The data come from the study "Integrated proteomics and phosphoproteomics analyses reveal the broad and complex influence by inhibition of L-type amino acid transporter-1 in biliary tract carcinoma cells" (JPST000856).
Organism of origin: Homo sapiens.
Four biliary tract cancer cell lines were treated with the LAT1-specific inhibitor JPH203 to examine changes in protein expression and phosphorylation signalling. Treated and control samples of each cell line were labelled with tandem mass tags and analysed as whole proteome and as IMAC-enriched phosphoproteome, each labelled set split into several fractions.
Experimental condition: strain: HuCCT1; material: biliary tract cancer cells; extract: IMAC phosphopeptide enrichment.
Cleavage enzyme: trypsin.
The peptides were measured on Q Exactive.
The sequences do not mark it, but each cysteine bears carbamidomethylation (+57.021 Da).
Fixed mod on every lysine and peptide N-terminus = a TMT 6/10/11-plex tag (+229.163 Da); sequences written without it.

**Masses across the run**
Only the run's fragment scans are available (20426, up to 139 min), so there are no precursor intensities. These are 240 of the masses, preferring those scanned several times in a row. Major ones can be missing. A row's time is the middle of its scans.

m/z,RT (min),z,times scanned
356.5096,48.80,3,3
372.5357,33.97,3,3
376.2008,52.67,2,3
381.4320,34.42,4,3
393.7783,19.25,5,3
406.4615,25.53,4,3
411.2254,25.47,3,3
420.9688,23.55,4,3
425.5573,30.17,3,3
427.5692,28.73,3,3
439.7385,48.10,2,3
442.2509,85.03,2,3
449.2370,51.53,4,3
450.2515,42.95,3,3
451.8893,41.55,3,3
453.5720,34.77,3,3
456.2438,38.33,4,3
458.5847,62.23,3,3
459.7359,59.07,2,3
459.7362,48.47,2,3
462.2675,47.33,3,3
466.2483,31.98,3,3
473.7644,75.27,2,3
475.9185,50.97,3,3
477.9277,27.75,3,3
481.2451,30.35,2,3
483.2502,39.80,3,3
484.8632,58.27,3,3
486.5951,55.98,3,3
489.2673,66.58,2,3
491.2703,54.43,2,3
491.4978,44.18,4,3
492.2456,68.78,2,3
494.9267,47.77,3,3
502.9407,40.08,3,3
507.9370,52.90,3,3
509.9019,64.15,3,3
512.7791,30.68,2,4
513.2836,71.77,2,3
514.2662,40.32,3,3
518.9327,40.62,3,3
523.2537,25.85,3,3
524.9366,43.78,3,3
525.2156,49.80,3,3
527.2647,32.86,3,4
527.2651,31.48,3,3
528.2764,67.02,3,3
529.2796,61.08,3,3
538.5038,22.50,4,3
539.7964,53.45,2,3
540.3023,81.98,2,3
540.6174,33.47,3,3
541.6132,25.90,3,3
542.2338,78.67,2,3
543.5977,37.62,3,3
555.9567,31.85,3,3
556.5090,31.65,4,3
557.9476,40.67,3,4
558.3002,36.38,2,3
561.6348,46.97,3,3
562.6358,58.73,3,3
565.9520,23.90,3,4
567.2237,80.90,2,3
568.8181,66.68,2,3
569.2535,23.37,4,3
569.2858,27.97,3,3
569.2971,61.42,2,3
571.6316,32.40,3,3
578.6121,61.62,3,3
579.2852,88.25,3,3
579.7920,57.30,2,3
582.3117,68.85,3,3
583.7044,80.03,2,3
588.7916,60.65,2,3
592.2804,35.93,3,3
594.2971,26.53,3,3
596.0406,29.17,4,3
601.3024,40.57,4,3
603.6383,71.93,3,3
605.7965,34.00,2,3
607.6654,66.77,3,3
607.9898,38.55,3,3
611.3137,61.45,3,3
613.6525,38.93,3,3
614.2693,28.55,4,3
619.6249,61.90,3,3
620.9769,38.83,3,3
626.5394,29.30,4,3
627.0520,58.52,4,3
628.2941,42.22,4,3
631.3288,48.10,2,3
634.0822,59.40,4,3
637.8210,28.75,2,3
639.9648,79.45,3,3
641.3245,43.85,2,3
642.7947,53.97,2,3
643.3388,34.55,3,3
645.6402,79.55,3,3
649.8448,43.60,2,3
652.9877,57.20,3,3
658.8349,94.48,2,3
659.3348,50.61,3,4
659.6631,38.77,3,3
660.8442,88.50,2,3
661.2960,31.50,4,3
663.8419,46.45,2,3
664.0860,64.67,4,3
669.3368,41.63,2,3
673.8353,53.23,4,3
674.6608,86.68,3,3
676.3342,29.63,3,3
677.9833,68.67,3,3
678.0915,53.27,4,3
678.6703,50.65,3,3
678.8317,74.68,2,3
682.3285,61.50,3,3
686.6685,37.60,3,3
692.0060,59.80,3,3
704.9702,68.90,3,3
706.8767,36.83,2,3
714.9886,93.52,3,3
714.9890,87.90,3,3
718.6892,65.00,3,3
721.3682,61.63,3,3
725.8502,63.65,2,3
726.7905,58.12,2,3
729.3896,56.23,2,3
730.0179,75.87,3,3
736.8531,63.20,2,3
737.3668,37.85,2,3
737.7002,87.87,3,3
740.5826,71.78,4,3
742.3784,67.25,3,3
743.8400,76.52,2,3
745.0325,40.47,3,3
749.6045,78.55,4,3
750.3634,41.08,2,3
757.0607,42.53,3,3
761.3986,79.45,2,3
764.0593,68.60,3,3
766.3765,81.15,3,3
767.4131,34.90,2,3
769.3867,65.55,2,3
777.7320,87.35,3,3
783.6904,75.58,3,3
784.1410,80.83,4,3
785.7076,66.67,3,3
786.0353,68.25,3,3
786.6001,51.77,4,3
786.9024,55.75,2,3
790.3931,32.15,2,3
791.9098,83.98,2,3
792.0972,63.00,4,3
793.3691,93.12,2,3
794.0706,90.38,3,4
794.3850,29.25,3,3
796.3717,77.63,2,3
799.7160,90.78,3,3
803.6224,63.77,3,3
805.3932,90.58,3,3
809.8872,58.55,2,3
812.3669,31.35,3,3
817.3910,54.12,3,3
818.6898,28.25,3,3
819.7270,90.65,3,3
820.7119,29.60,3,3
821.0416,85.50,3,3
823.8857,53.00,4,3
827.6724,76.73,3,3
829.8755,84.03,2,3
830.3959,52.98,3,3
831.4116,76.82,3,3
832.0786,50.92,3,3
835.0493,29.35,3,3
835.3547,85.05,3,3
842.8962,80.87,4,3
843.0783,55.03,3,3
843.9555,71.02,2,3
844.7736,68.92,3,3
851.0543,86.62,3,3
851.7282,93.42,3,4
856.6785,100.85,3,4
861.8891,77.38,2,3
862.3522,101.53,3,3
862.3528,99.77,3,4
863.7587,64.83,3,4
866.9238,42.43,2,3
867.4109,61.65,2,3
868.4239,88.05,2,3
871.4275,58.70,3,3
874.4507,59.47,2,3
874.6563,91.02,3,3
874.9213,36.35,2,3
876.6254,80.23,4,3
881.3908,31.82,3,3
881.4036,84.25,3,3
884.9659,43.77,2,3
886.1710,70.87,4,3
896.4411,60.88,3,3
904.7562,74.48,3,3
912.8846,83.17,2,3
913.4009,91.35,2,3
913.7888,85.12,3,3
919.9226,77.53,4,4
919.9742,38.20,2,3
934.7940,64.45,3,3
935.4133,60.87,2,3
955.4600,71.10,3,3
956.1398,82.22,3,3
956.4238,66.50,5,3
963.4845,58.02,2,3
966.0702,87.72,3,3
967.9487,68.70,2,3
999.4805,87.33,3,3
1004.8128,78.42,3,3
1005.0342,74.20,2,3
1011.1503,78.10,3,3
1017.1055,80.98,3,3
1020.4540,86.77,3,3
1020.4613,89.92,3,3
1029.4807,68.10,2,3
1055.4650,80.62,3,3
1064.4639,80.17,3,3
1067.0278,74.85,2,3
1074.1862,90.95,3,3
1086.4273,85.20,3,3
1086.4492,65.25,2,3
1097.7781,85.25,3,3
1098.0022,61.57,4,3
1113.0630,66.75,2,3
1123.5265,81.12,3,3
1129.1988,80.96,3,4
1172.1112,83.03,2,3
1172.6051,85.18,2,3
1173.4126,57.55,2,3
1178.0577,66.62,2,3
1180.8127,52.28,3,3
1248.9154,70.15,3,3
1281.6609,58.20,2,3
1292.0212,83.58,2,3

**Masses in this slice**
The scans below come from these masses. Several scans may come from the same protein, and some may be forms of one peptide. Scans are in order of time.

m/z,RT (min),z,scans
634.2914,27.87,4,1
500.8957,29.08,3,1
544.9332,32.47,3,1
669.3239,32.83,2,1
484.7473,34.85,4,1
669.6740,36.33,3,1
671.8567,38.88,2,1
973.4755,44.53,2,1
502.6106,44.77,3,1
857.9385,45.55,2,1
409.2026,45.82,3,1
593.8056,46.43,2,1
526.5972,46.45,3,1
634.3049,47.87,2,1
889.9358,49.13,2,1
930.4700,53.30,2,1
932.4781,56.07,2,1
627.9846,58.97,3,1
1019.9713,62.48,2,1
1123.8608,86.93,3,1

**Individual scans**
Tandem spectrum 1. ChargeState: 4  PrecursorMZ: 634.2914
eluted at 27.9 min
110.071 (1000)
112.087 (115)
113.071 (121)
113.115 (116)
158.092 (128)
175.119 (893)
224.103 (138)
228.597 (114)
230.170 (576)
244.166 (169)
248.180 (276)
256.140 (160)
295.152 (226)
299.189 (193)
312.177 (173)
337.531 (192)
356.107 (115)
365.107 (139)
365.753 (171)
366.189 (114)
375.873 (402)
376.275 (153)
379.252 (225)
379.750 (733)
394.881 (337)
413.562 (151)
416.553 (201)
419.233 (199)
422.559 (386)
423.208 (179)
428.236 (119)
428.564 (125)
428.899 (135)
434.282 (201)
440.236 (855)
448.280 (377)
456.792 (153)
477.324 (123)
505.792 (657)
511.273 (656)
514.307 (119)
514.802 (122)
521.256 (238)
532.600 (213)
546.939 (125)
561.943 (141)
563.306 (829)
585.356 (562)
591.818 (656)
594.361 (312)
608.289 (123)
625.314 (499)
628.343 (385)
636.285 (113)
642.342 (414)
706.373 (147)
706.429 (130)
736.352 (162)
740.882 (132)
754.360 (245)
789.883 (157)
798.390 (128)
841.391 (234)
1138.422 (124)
ID: GNKHDDGTQS[Phospho]DSENAGAHR (confident)
Ions assigned:
immonium H: 110.071
immonium R-NH3: 112.087
y_1-NH3: 158.092
y_1: 175.119
whole tag: 230.170
y_5^2: 256.140
y_2-NH3: 295.152
b_4^3: 299.189
y_2: 312.177
b_5^3: 337.531
y_3-NH3: 366.189
b_6^3: 375.873
b_3^2: 379.750
b_7^3: 394.881
y_4-NH3: 423.208
b_8^3: 428.564
b_8^3 iso1: 428.899
y_4: 440.236
b_4^2: 448.280
b_5^2: 505.792
y_5: 511.273
b_6^2: 563.306
b_7^2: 591.818
y_6-NH3: 608.289
y_6: 625.314
b_8^2: 642.342
b_9^2: 706.373
y_7-H2O: 736.352
b_10-H3PO4^2: 740.882
y_7: 754.360
b_11-H3PO4^2: 798.390
y_8: 841.391

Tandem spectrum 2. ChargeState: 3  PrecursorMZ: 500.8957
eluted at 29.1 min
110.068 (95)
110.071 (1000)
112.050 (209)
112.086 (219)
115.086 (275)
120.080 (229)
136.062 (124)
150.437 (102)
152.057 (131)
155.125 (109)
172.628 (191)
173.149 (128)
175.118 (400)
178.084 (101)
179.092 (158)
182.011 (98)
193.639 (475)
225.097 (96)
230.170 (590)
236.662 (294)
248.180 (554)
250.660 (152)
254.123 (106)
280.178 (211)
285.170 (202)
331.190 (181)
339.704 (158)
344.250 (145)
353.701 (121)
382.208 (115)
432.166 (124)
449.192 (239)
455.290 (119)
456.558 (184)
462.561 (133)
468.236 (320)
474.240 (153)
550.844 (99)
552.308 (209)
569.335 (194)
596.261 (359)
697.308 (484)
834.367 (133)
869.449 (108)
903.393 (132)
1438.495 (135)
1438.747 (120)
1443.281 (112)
ID: RNS[Phospho]HTFNCR (confident)
Ions assigned:
immonium H: 110.071
immonium R-NH3: 112.086
immonium F: 120.080
y_1: 175.118
b_1^2: 193.639
y_3^2: 225.097
whole tag: 230.170
b_2^2: 250.660
b_3-H3PO4^2: 285.170
b_4-H3PO4^2: 353.701
y_3-NH3: 432.166
y_3: 449.192
precursor-H3PO4^3: 468.236
b_3-H3PO4: 569.335
y_4: 596.261
y_5: 697.308
y_6: 834.367
y_7-H3PO4: 903.393

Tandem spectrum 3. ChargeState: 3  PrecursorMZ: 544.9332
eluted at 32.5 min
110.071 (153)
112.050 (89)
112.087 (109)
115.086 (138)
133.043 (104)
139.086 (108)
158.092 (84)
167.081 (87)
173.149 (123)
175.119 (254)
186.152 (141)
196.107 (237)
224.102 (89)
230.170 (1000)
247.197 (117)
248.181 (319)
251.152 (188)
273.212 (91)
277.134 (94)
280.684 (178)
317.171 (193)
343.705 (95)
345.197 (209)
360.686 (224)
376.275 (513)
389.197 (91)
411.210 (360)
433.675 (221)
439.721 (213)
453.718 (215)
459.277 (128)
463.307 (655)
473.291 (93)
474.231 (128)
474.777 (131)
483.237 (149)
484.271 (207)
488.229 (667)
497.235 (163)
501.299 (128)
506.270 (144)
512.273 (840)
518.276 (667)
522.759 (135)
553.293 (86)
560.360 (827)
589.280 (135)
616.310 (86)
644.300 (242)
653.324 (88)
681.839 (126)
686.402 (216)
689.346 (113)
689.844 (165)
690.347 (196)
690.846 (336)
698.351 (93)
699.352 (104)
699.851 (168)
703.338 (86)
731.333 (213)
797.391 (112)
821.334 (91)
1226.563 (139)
ID: DRCSTGS[Phospho]PSK (confident)
Ions assigned:
immonium R-NH3: 112.087
immonium C(cam): 133.043
whole tag: 230.170
b_2^2: 251.152
y_3^2: 280.684
y_5-H3PO4^2: 343.705
b_1: 345.197
y_1: 376.275
b_6^2: 453.718
y_2: 463.307
b_2-NH3: 484.271
b_7-H3PO4^2: 488.229
b_2: 501.299
precursor-H3PO4^3: 512.273
y_3: 560.360
b_3-NH3: 644.300
y_5-H3PO4: 686.402
b_4-NH3: 731.333

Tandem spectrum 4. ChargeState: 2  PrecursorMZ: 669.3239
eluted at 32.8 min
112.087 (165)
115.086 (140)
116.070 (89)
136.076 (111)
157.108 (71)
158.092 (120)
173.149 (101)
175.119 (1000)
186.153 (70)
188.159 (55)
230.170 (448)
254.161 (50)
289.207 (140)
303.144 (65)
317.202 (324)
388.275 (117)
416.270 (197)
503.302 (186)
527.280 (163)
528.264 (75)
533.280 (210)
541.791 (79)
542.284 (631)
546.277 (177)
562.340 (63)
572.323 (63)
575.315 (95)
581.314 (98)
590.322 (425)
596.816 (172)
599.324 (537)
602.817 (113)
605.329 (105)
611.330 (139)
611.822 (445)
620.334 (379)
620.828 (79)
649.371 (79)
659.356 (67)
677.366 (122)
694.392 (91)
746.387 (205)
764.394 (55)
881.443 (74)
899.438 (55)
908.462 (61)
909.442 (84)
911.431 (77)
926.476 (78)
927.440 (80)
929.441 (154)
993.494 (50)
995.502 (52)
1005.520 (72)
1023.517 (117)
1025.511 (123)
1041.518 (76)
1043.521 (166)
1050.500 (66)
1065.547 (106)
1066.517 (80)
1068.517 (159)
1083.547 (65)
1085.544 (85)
ID: SVSSSS[Phospho]YRR (likely) or SVSSS[Phospho]SYRR (unlikely)
Ions assigned (top candidate):
immonium R-NH3: 112.087
immonium Y: 136.076
y_1-H2O: 157.108
y_1-NH3: 158.092
y_1: 175.119
whole tag: 230.170
a_1: 289.207
b_1: 317.202
a_2: 388.275
b_2: 416.270
b_3: 503.302
b_8-H3PO4^2: 533.280
b_4-H2O: 572.323
precursor-H3PO4^2: 620.334
a_5: 649.371
b_5-H2O: 659.356
b_5: 677.366
b_6-H3PO4: 746.387
b_7-H3PO4: 909.442
b_8-H3PO4: 1065.547

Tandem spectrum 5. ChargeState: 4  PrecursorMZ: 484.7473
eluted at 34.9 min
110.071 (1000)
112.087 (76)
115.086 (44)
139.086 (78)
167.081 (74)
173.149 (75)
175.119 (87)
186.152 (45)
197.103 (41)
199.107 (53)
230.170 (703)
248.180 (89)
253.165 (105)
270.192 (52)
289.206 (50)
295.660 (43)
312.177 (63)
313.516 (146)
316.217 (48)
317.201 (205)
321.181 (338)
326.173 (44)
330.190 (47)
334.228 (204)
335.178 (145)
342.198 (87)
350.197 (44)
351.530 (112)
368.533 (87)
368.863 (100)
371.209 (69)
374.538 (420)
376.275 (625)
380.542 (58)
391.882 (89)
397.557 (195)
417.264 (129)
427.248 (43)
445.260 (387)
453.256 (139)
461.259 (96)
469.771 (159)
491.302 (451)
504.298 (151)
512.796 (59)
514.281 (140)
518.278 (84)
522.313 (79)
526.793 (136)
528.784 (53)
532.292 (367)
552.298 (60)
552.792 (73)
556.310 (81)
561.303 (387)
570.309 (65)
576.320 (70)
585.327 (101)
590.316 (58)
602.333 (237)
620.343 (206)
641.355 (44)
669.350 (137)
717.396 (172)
ID: SQSHLRNS[Phospho]PEDK (confident)
Ions assigned:
immonium H: 110.071
immonium R-NH3: 112.087
whole tag: 230.170
int. LR: 270.192
a_1: 289.206
b_6^3: 313.516
b_1: 317.201
b_4-H2O^2: 326.173
b_4^2: 335.178
y_4-H2O^2: 350.197
b_7^3: 351.530
y_1: 376.275
a_2: 417.264
b_2-H2O: 427.248
b_2: 445.260
b_6-NH3^2: 461.259
b_6^2: 469.771
y_2: 491.302
a_3: 504.298
b_3-H2O: 514.281
b_7-NH3^2: 518.278
b_7^2: 526.793
y_7-H3PO4^2: 528.784
b_3: 532.292
b_8-H3PO4^2: 561.303
y_8-H3PO4^2: 585.327
y_3-H2O: 602.333
y_3: 620.343
a_4: 641.355
b_4: 669.350
y_4: 717.396

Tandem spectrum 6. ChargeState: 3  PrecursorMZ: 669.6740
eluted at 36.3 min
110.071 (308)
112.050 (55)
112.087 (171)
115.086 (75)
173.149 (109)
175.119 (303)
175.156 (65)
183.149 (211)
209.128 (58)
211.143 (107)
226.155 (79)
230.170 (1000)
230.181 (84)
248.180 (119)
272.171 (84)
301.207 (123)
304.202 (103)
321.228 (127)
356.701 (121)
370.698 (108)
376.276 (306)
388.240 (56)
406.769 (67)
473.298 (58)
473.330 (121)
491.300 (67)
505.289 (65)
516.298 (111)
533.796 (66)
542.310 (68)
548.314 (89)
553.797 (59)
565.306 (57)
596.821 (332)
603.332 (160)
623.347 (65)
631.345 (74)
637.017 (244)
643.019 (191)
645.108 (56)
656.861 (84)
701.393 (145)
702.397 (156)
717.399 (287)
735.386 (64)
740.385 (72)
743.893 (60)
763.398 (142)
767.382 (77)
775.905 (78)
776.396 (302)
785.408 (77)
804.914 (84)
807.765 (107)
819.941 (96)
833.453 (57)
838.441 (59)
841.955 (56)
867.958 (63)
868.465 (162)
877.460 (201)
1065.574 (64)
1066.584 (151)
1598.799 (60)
Against scan 5, this peptide measures about 71.04 Da heavier. Recurring here: that scan's y_1, y_2 and y_4. Moved by the same mass, divided by the ion's charge: that scan's b_1 to 388.240 (b_2 here), b_2 to 516.298 (b_3 here), b_3 to 603.332 (b_4 here), b_4 to 740.385 (b_5 here), b_4^2 to 370.698 (b_5^2 here).
ID: ASQSHLRNS[Phospho]PEDK (confident)
Ions assigned:
immonium H: 110.071
immonium R-NH3: 112.087
whole tag: 230.170
b_1: 301.207
b_5^2: 370.698
y_1: 376.276
b_2: 388.240
y_2-H2O: 473.298
y_2: 491.300
b_7^2: 505.289
b_3: 516.298
b_8-NH3^2: 553.797
b_9-H3PO4^2: 596.821
b_4: 603.332
precursor-H3PO4^3: 637.017
y_4: 717.399
b_5: 740.385
b_12-H3PO4^2: 767.382
y_12-H3PO4^2: 804.914

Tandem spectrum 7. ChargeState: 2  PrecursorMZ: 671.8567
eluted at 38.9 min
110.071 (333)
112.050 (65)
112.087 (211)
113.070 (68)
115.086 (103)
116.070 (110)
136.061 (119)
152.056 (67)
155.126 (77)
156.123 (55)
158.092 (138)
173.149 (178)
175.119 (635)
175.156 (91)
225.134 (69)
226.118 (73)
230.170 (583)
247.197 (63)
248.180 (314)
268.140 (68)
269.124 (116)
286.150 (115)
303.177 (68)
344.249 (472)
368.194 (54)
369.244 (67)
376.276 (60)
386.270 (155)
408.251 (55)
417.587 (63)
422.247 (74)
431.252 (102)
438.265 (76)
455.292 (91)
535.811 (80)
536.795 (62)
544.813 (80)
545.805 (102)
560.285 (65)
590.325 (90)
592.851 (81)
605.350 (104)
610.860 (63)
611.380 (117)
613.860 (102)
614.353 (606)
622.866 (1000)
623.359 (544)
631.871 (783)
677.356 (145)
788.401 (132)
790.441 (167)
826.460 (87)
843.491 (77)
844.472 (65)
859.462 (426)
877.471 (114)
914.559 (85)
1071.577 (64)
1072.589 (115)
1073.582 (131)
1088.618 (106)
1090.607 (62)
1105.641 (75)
ID: RS[Phospho]ISSTVQR (confident)
Ions assigned:
immonium R-NH3: 112.087
y_1-NH3: 158.092
y_1: 175.119
whole tag: 230.170
y_2-NH3: 286.150
y_2: 303.177
b_4-H2O^2: 368.194
b_1: 386.270
b_6-H3PO4^2: 422.247
b_2-H3PO4: 455.292
b_8-H3PO4^2: 535.811
y_5: 590.325
precursor-H3PO4^2: 622.866
y_6: 677.356
y_7: 790.441
b_6-H3PO4: 843.491
y_8-H3PO4: 859.462

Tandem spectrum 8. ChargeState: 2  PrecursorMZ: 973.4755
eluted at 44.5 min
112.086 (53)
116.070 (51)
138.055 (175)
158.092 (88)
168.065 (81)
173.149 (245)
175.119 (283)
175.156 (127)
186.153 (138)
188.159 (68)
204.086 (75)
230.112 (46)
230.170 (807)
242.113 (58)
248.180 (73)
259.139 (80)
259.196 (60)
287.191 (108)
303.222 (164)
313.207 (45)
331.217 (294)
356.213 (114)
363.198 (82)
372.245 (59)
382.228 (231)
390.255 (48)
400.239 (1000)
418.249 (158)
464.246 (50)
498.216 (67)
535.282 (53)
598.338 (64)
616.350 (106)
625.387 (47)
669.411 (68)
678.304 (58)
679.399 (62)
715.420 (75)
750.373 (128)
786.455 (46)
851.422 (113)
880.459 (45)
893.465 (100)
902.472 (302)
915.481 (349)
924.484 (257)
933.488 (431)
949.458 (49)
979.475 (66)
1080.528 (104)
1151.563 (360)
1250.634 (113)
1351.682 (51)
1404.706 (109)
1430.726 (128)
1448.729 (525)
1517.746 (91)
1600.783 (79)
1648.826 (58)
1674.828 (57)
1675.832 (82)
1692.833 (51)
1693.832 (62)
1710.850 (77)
ID: TS[Phospho]PTVATQTGASATSTR (confident)
Ions assigned:
immonium R-NH3: 112.086
y_1-NH3: 158.092
y_1: 175.119
int. TQ: 230.112
whole tag: 230.170
y_2-NH3: 259.139
a_1: 303.222
b_1: 331.217
y_3: 363.198
b_2-H3PO4: 400.239
y_4: 464.246
b_2: 498.216
y_5: 535.282
b_4-H3PO4: 598.338
b_4-H2O: 678.304
y_8: 750.373
y_9: 851.422
precursor-H3PO4^2: 924.484
b_7-H2O: 949.458
y_10: 979.475
y_11: 1080.528
y_12: 1151.563
y_13: 1250.634
y_14: 1351.682
y_15-H2O: 1430.726
y_15: 1448.729
y_16-H3PO4: 1517.746

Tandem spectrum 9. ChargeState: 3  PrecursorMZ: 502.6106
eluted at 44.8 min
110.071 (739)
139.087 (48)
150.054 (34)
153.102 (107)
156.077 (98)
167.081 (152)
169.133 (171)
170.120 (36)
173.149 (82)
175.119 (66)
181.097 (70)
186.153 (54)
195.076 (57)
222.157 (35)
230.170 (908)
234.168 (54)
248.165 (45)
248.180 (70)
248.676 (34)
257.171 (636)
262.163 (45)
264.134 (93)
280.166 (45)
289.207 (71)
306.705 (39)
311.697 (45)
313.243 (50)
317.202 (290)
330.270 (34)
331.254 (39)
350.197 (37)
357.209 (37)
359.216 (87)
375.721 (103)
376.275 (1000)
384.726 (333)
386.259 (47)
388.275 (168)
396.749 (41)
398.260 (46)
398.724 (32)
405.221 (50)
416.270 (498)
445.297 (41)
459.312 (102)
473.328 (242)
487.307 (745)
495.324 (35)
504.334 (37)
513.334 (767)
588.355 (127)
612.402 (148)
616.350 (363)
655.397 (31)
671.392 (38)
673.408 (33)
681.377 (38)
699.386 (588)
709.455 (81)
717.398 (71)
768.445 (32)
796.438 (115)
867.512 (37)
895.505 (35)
ID: SVAET[Phospho]PVHK (confident)
Ions assigned:
immonium H: 110.071
whole tag: 230.170
y_2^2: 257.171
a_1: 289.207
y_3^2: 306.705
b_1: 317.202
y_1: 376.275
a_2: 388.275
y_5-H3PO4^2: 396.749
b_2-H2O: 398.260
b_2: 416.270
a_3: 459.312
b_3: 487.307
y_2-H2O: 495.324
y_2: 513.334
a_4: 588.355
y_3: 612.402
b_4: 616.350
b_5-H3PO4: 699.386
y_4: 709.455
b_6-H3PO4: 796.438
b_7-H3PO4: 895.505

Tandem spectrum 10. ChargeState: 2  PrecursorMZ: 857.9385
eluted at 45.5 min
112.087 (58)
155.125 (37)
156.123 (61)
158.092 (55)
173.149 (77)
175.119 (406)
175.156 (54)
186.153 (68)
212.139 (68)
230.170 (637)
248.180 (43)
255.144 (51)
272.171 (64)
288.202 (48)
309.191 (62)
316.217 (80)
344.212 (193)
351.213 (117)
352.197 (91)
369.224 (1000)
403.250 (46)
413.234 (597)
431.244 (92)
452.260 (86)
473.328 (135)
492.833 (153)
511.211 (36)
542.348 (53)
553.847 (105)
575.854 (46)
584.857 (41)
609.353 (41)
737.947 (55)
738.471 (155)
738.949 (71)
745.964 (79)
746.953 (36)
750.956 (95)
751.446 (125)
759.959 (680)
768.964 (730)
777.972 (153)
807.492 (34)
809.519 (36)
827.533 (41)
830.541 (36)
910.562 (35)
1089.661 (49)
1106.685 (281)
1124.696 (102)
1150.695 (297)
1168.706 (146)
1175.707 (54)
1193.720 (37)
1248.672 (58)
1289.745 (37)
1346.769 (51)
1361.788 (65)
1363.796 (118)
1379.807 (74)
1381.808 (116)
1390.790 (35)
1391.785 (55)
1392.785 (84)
ID: NS[Phospho]PVTKT[Phospho]PPR (probable)
Ions assigned:
immonium R-NH3: 112.087
y_1-NH3: 158.092
y_1: 175.119
whole tag: 230.170
y_2-NH3: 255.144
y_2: 272.171
a_1: 316.217
b_1: 344.212
y_3-H2O: 351.213
y_3-NH3: 352.197
y_3: 369.224
b_2-H3PO4: 413.234
y_4-H3PO4: 452.260
b_2: 511.211
y_8-H3PO4^2: 553.847
b_4-H3PO4: 609.353
y_5-H3PO4: 809.519
y_6-H3PO4: 910.562
y_8-H3PO4: 1106.685
b_7-H3PO4: 1248.672

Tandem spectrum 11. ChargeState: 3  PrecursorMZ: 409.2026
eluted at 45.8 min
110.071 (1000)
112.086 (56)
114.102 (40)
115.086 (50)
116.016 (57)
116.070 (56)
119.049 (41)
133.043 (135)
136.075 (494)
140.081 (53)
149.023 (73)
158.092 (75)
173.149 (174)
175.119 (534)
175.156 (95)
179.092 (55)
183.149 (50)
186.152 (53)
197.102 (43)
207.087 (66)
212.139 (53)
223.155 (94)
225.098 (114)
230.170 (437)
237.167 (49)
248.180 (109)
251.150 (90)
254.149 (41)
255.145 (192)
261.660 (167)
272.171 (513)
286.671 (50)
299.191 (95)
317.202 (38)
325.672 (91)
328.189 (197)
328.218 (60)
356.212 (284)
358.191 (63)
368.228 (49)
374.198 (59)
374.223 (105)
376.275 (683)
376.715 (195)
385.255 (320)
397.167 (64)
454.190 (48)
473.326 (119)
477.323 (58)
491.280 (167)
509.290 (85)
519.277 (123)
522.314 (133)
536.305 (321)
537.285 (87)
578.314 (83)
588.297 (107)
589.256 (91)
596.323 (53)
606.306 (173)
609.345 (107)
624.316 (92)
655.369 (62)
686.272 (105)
ID: S[Phospho]GYSHLPR (confident)
Ions assigned:
immonium H: 110.071
immonium R-NH3: 112.086
immonium Y: 136.075
y_1-NH3: 158.092
y_1: 175.119
int. SH-CO: 197.102
int. SH-H2O: 207.087
int. HL-CO: 223.155
int. SH: 225.098
whole tag: 230.170
int. HL: 251.150
y_2-NH3: 255.145
y_4^2: 261.660
y_2: 272.171
b_2-H3PO4: 356.212
y_3-NH3: 368.228
y_3: 385.255
b_1: 397.167
b_2: 454.190
b_3-H3PO4: 519.277
y_4: 522.314
a_3: 589.256
b_4-H3PO4: 606.306
y_5: 609.345
b_4-H2O: 686.272

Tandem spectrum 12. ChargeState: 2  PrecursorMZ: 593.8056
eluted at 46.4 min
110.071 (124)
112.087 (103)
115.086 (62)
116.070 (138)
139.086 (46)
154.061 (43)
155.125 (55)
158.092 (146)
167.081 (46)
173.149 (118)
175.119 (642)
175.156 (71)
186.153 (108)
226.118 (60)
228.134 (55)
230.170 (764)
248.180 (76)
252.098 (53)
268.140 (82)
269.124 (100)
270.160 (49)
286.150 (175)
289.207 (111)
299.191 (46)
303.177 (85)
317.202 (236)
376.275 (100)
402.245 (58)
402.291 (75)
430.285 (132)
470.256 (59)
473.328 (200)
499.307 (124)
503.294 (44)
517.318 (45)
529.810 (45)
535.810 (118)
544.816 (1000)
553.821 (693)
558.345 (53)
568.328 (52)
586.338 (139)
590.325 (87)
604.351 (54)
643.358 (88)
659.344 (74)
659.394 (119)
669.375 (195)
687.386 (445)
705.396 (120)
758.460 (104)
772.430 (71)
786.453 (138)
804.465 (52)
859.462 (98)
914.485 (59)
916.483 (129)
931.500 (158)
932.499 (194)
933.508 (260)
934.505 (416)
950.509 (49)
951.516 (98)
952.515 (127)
Relative to scan 7, the neutral mass is about 156.10 Da lighter. Shared peaks include scan 7's y_1, y_2 and y_5.
ID: SIS[Phospho]STVQR (possible) or SISS[Phospho]TVQR (unlikely) or SISST[Phospho]VQR (unlikely)
Ions assigned (top candidate):
immonium R-NH3: 112.087
y_1-NH3: 158.092
y_1: 175.119
whole tag: 230.170
y_2-NH3: 286.150
a_1: 289.207
y_2: 303.177
b_1: 317.202
y_3: 402.245
a_2: 402.291
b_2: 430.285
b_3-H3PO4: 499.307
y_4: 503.294
precursor-H3PO4^2: 544.816
b_4-H3PO4: 586.338
y_5: 590.325
y_6-H3PO4: 659.344
b_5-H3PO4: 687.386
y_7-H3PO4: 772.430
b_6-H3PO4: 786.453

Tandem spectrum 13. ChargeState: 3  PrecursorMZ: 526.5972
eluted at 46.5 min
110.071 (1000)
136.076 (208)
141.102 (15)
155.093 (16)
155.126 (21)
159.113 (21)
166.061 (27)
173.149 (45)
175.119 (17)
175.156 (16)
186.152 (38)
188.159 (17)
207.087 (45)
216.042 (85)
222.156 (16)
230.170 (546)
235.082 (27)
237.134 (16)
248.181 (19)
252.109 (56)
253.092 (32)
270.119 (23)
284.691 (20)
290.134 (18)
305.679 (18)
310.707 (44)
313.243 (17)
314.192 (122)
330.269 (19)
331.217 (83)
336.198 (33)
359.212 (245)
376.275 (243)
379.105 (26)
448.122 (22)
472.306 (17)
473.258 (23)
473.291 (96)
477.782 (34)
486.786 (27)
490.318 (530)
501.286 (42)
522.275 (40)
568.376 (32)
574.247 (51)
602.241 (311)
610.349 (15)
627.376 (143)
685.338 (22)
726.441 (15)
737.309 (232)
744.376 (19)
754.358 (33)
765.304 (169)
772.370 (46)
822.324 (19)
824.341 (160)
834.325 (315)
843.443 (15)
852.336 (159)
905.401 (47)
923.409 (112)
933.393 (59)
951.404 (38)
ID: EY[Phospho]YSVHNK (likely) or EYY[Phospho]SVHNK (unlikely)
Ions assigned (top candidate):
immonium H: 110.071
immonium Y: 136.076
immonium Y(ph): 216.042
whole tag: 230.170
int. VH: 237.134
int. HN: 252.109
y_3-NH3^2: 305.679
y_3^2: 314.192
a_1: 331.217
b_1: 359.212
y_1: 376.275
y_2-H2O: 472.306
y_2-NH3: 473.291
y_2: 490.318
a_2: 574.247
b_2: 602.241
y_3-NH3: 610.349
y_3: 627.376
y_4: 726.441
a_3: 737.309
b_3: 765.304
a_4: 824.341
b_4-H2O: 834.325
b_4: 852.336
a_5: 923.409
b_5-H2O: 933.393
b_5: 951.404

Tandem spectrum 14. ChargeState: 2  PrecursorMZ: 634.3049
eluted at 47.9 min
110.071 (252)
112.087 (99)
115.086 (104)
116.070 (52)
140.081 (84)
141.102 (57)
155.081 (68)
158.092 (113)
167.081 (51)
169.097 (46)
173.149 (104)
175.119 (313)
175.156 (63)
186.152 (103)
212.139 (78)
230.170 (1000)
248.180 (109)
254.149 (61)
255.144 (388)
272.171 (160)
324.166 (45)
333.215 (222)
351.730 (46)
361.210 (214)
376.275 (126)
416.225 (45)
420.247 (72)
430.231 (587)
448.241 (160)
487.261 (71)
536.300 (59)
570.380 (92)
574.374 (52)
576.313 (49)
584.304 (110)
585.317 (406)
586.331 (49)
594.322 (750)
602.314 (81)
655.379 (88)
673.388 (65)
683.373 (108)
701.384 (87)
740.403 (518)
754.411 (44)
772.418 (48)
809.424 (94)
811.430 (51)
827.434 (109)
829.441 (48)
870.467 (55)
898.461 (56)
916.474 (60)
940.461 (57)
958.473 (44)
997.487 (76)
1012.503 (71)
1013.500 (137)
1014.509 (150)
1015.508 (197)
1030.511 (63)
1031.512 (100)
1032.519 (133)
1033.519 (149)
ID: MS[Phospho]PGVAGSPR (confident)
Ions assigned:
immonium R-NH3: 112.087
y_1-NH3: 158.092
y_1: 175.119
whole tag: 230.170
int. PGV: 254.149
y_2-NH3: 255.144
y_2: 272.171
a_1: 333.215
b_1: 361.210
y_4: 416.225
b_2-H3PO4: 430.231
y_5: 487.261
b_4-H3PO4: 584.304
precursor-H3PO4^2: 585.317
y_6: 586.331
b_5-H3PO4: 683.373
y_8: 740.403
b_6-H3PO4: 754.411
y_9-H3PO4: 809.424
b_7-H3PO4: 811.430
b_8-H3PO4: 898.461

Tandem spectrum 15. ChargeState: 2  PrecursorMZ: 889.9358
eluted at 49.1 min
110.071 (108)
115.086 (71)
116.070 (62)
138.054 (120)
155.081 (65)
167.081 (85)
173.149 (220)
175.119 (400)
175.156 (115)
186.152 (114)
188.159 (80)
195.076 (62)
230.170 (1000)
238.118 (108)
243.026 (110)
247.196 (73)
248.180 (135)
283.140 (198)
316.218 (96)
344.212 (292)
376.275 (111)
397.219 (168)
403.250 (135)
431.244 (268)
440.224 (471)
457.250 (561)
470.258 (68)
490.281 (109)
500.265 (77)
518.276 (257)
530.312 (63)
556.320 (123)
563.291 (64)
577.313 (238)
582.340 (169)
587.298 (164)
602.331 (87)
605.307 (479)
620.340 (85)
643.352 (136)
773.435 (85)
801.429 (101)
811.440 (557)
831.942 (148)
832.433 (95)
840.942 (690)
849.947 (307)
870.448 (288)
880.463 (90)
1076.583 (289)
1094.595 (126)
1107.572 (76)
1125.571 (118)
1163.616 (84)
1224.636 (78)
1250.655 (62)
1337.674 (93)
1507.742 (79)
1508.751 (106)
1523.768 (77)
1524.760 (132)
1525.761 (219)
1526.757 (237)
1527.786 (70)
ID: NSSSPVS[Phospho]PASVPGQR (confident)
Ions assigned:
int. PG: 155.081
y_1: 175.119
whole tag: 230.170
int. PGQ: 283.140
a_1: 316.218
b_1: 344.212
y_8-H2O^2: 397.219
a_2: 403.250
b_2: 431.244
y_4-NH3: 440.224
y_4: 457.250
a_3: 490.281
b_3-H2O: 500.265
b_3: 518.276
y_5: 556.320
a_4: 577.313
b_4-H2O: 587.298
b_4: 605.307
y_6: 643.352
a_6: 773.435
b_6: 801.429
y_8: 811.440
precursor-H3PO4^2: 840.942
b_7-H3PO4: 870.448
y_9-H3PO4: 880.463
y_11-H3PO4: 1076.583
b_10-H3PO4: 1125.571
y_12-H3PO4: 1163.616
b_11-H3PO4: 1224.636
y_13-H3PO4: 1250.655
y_14-H3PO4: 1337.674

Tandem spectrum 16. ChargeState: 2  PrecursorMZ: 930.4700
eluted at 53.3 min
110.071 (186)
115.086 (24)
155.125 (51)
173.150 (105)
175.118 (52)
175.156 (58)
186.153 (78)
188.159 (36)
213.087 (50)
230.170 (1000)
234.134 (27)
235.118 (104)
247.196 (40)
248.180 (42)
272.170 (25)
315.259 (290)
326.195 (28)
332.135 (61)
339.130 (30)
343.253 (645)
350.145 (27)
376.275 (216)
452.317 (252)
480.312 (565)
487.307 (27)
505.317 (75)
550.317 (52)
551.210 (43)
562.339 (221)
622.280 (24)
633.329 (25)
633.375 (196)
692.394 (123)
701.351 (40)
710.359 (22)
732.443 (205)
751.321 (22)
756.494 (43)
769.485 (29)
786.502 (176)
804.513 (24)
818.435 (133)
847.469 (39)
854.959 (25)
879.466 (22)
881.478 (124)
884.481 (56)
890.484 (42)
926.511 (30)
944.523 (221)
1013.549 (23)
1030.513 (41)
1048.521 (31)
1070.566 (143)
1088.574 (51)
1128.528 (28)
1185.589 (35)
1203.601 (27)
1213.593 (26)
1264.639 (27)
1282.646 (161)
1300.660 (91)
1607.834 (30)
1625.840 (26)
ID: LHPDGS[Phospho]PDVAGEK (confident)
Ions assigned:
immonium H: 110.071
int. PD: 213.087
whole tag: 230.170
int. HP: 235.118
a_1: 315.259
b_1: 343.253
int. HPD: 350.145
y_1: 376.275
a_2: 452.317
b_2: 480.312
y_2-H2O: 487.307
y_2: 505.317
y_3: 562.339
y_4: 633.375
b_4: 692.394
y_12-H3PO4^2: 710.359
y_5: 732.443
b_6-H3PO4: 818.435
y_6: 847.469
precursor-H3PO4^2: 881.478
y_7-H2O: 926.511
y_7: 944.523
y_8-H3PO4: 1013.549
b_8-H3PO4: 1030.513
y_9-H3PO4: 1070.566
y_10-H3PO4: 1185.589
y_11-H3PO4: 1282.646

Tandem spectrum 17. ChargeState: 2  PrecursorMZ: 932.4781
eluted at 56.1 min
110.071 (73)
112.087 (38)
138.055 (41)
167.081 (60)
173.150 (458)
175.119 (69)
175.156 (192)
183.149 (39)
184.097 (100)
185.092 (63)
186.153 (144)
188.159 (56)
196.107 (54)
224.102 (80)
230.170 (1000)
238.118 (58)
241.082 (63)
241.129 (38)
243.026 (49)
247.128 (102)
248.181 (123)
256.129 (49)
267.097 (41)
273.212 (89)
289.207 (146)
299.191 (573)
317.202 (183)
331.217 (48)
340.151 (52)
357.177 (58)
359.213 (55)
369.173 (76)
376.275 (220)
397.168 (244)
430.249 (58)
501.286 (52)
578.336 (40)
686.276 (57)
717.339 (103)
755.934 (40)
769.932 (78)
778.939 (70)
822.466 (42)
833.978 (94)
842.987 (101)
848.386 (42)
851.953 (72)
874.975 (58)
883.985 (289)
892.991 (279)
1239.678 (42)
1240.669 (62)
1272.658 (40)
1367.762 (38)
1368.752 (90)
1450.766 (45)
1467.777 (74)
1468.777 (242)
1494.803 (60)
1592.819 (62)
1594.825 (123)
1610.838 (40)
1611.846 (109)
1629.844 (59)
ID: S[Phospho]KEQLLS[Phospho]ERR (unlikely) or TGS[Phospho]SFGKNSERR (unlikely)
Ions assigned (top candidate):
immonium R-NH3: 112.087
y_1: 175.119
whole tag: 230.170
y_2: 331.217
a_1: 369.173
b_1: 397.168
y_9-NH3: 1450.766
y_9: 1467.777

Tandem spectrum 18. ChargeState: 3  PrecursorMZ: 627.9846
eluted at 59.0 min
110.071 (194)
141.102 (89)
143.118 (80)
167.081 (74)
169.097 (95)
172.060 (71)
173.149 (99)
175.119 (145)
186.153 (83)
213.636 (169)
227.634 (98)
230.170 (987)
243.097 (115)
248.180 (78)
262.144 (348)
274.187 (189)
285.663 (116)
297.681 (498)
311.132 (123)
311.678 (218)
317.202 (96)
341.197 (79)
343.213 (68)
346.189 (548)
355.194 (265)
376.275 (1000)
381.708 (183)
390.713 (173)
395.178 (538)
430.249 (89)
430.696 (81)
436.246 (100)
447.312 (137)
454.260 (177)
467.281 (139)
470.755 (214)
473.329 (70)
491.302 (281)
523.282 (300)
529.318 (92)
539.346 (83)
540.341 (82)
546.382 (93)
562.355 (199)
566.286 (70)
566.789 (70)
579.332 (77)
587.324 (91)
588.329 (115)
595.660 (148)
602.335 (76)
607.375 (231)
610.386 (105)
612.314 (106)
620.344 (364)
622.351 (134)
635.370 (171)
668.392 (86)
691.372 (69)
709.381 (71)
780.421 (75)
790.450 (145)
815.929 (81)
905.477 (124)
ID: SHS[Phospho]VSAVDGLEDK (confident)
Ions assigned:
immonium H: 110.071
b_2^2: 227.634
whole tag: 230.170
b_3-H3PO4^2: 262.144
b_3^2: 311.132
b_4-H3PO4^2: 311.678
b_1: 317.202
b_5-H3PO4^2: 355.194
y_1: 376.275
b_6-H3PO4^2: 390.713
b_5-H2O^2: 395.178
b_6-H2O^2: 430.696
b_2-H2O: 436.246
b_2: 454.260
y_2: 491.302
b_3-H3PO4: 523.282
y_3-H2O: 602.335
y_3: 620.344
b_4-H3PO4: 622.351
b_5-H3PO4: 709.381
b_6-H3PO4: 780.421
y_5: 790.450
y_6: 905.477

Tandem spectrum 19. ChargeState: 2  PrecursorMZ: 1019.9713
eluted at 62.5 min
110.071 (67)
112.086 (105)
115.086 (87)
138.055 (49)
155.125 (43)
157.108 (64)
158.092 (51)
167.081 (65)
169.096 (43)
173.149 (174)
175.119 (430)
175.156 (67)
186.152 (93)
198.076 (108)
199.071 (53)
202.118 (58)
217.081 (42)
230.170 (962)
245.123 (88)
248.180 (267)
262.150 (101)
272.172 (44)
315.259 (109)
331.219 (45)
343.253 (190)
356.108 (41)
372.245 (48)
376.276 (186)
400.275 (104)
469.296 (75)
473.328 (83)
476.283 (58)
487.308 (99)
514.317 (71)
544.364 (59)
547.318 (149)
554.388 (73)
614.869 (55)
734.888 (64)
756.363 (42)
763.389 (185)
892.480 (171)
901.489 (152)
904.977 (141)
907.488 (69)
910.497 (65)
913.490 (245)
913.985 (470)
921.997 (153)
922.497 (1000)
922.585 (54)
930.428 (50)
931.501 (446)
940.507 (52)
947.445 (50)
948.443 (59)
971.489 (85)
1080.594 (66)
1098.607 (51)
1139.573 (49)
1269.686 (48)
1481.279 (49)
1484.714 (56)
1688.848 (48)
ID: LGSLS[Phospho]ARS[Phospho]DSEATISR (possible) or LGSLS[Phospho]ARSDS[Phospho]EATISR (unlikely) or LGS[Phospho]LSARS[Phospho]DSEATISR (unlikely) or LGS[Phospho]LSARSDS[Phospho]EATISR (unlikely)
Ions assigned (top candidate):
immonium R-NH3: 112.086
y_1-H2O: 157.108
y_1-NH3: 158.092
y_1: 175.119
whole tag: 230.170
y_2-NH3: 245.123
y_2: 262.150
a_1: 315.259
b_1: 343.253
b_2: 400.275
b_3-H2O: 469.296
y_4: 476.283
b_3: 487.308
y_5: 547.318
y_7: 763.389
y_9-H3PO4: 947.445
y_9-H3PO4 iso1: 948.443

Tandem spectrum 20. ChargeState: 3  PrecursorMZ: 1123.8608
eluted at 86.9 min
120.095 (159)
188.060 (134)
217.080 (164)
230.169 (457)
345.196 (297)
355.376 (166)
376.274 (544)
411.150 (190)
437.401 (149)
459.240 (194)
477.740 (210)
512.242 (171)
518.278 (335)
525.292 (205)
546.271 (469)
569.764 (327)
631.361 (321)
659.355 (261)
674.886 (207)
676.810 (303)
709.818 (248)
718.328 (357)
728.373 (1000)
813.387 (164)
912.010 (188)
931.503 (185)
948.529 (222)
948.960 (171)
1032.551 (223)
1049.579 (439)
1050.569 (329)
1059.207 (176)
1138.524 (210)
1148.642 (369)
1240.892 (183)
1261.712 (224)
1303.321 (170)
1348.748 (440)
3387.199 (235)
ID: DNSIS[Phospho]PES[Phospho]DVDTASTISLVTGETERK (unlikely) or DNSIS[Phospho]PESDVDTAS[Phospho]TISLVTGETERK (unlikely) or DNSIS[Phospho]PESDVDT[Phospho]ASTISLVTGETERK (unlikely) or DNSIS[Phospho]PESDVDTAST[Phospho]ISLVTGETERK (unlikely)
Ions assigned (top candidate):
int. DT: 217.080
whole tag: 230.169
b_1: 345.196
y_1: 376.274
b_2: 459.240
a_3: 518.278
y_7^2: 525.292
b_3: 546.271
y_9^2: 631.361
b_4: 659.355
y_10^2: 674.886
b_5-H3PO4: 728.373
y_6-NH3: 931.503
y_6: 948.529
y_7-NH3: 1032.551
y_7: 1049.579
y_8: 1148.642
y_9: 1261.712
y_10: 1348.748

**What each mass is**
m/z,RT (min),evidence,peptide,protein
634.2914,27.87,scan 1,GNKHDDGTQS[Phospho]DSENAGAHR,CEP170
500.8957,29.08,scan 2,RNS[Phospho]HTFNCR,NCOA2 (or a close relative)
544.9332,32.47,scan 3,DRCSTGS[Phospho]PSK,CEP170
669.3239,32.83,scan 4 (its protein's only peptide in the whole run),SVSSSS[Phospho]YRR (site uncertain),VIM (rests on one peptide)
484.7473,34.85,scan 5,SQSHLRNS[Phospho]PEDK,EIF4EBP1
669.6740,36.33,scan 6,ASQSHLRNS[Phospho]PEDK,EIF4EBP1
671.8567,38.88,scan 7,RS[Phospho]ISSTVQR,RHBDF2
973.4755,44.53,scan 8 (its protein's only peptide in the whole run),TS[Phospho]PTVATQTGASATSTR,FAM117B (rests on one peptide)
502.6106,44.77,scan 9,SVAET[Phospho]PVHK,TICRR
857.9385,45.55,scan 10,NS[Phospho]PVTKT[Phospho]PPR,EIF4EBP1
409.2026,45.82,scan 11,S[Phospho]GYSHLPR,RHBDF2
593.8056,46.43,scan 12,SIS[Phospho]STVQR (site uncertain),RHBDF2
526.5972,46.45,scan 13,EY[Phospho]YSVHNK (site uncertain),MET
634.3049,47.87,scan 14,MS[Phospho]PGVAGSPR,NCOA2
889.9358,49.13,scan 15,NSSSPVS[Phospho]PASVPGQR,IRF2BPL
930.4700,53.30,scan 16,LHPDGS[Phospho]PDVAGEK,TICRR
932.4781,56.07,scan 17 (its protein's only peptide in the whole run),S[Phospho]KEQLLS[Phospho]ERR (only a guess),"SYCE1L, if the peptide is right (rests on one peptide)"
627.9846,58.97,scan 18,SHS[Phospho]VSAVDGLEDK,TICRR
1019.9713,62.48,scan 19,LGSLS[Phospho]ARS[Phospho]DSEATISR (site uncertain),CEP170
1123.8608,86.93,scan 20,DNSIS[Phospho]PES[Phospho]DVDTASTISLVTGETERK (site uncertain),CEP170

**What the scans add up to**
- Scans 1, 3, 19 and 20: 4 peptides of Centrosomal protein of 170 kDa (CEP170, Q5SW79). These scans cover residues 370-388, 926-951, 965-974 and 1158-1173 of its 1584 residues.
- Scans 2 and 14: 2 peptides of Nuclear receptor coactivator 2 (NCOA2, Q15596). These scans cover residues 193-201 and 492-501 of its 1464 residues. 1 of the peptides could also come from a close relative.
- Scans 5, 6 and 10: 3 peptides of Eukaryotic translation initiation factor 4E-binding protein 1 (EIF4EBP1, Q13541). These scans cover residues 64-73 and 93-105 of its 118 residues.
- Scans 7, 11 and 12: 3 peptides of Inactive rhomboid protein 2 (RHBDF2, Q6PJF5). These scans cover residues 227-234 and 384-392 of its 856 residues.
- Scans 9, 16 and 18: 3 peptides of Treslin (TICRR, Q7Z2Z1). These scans cover residues 594-606, 936-948 and 965-973 of its 1910 residues.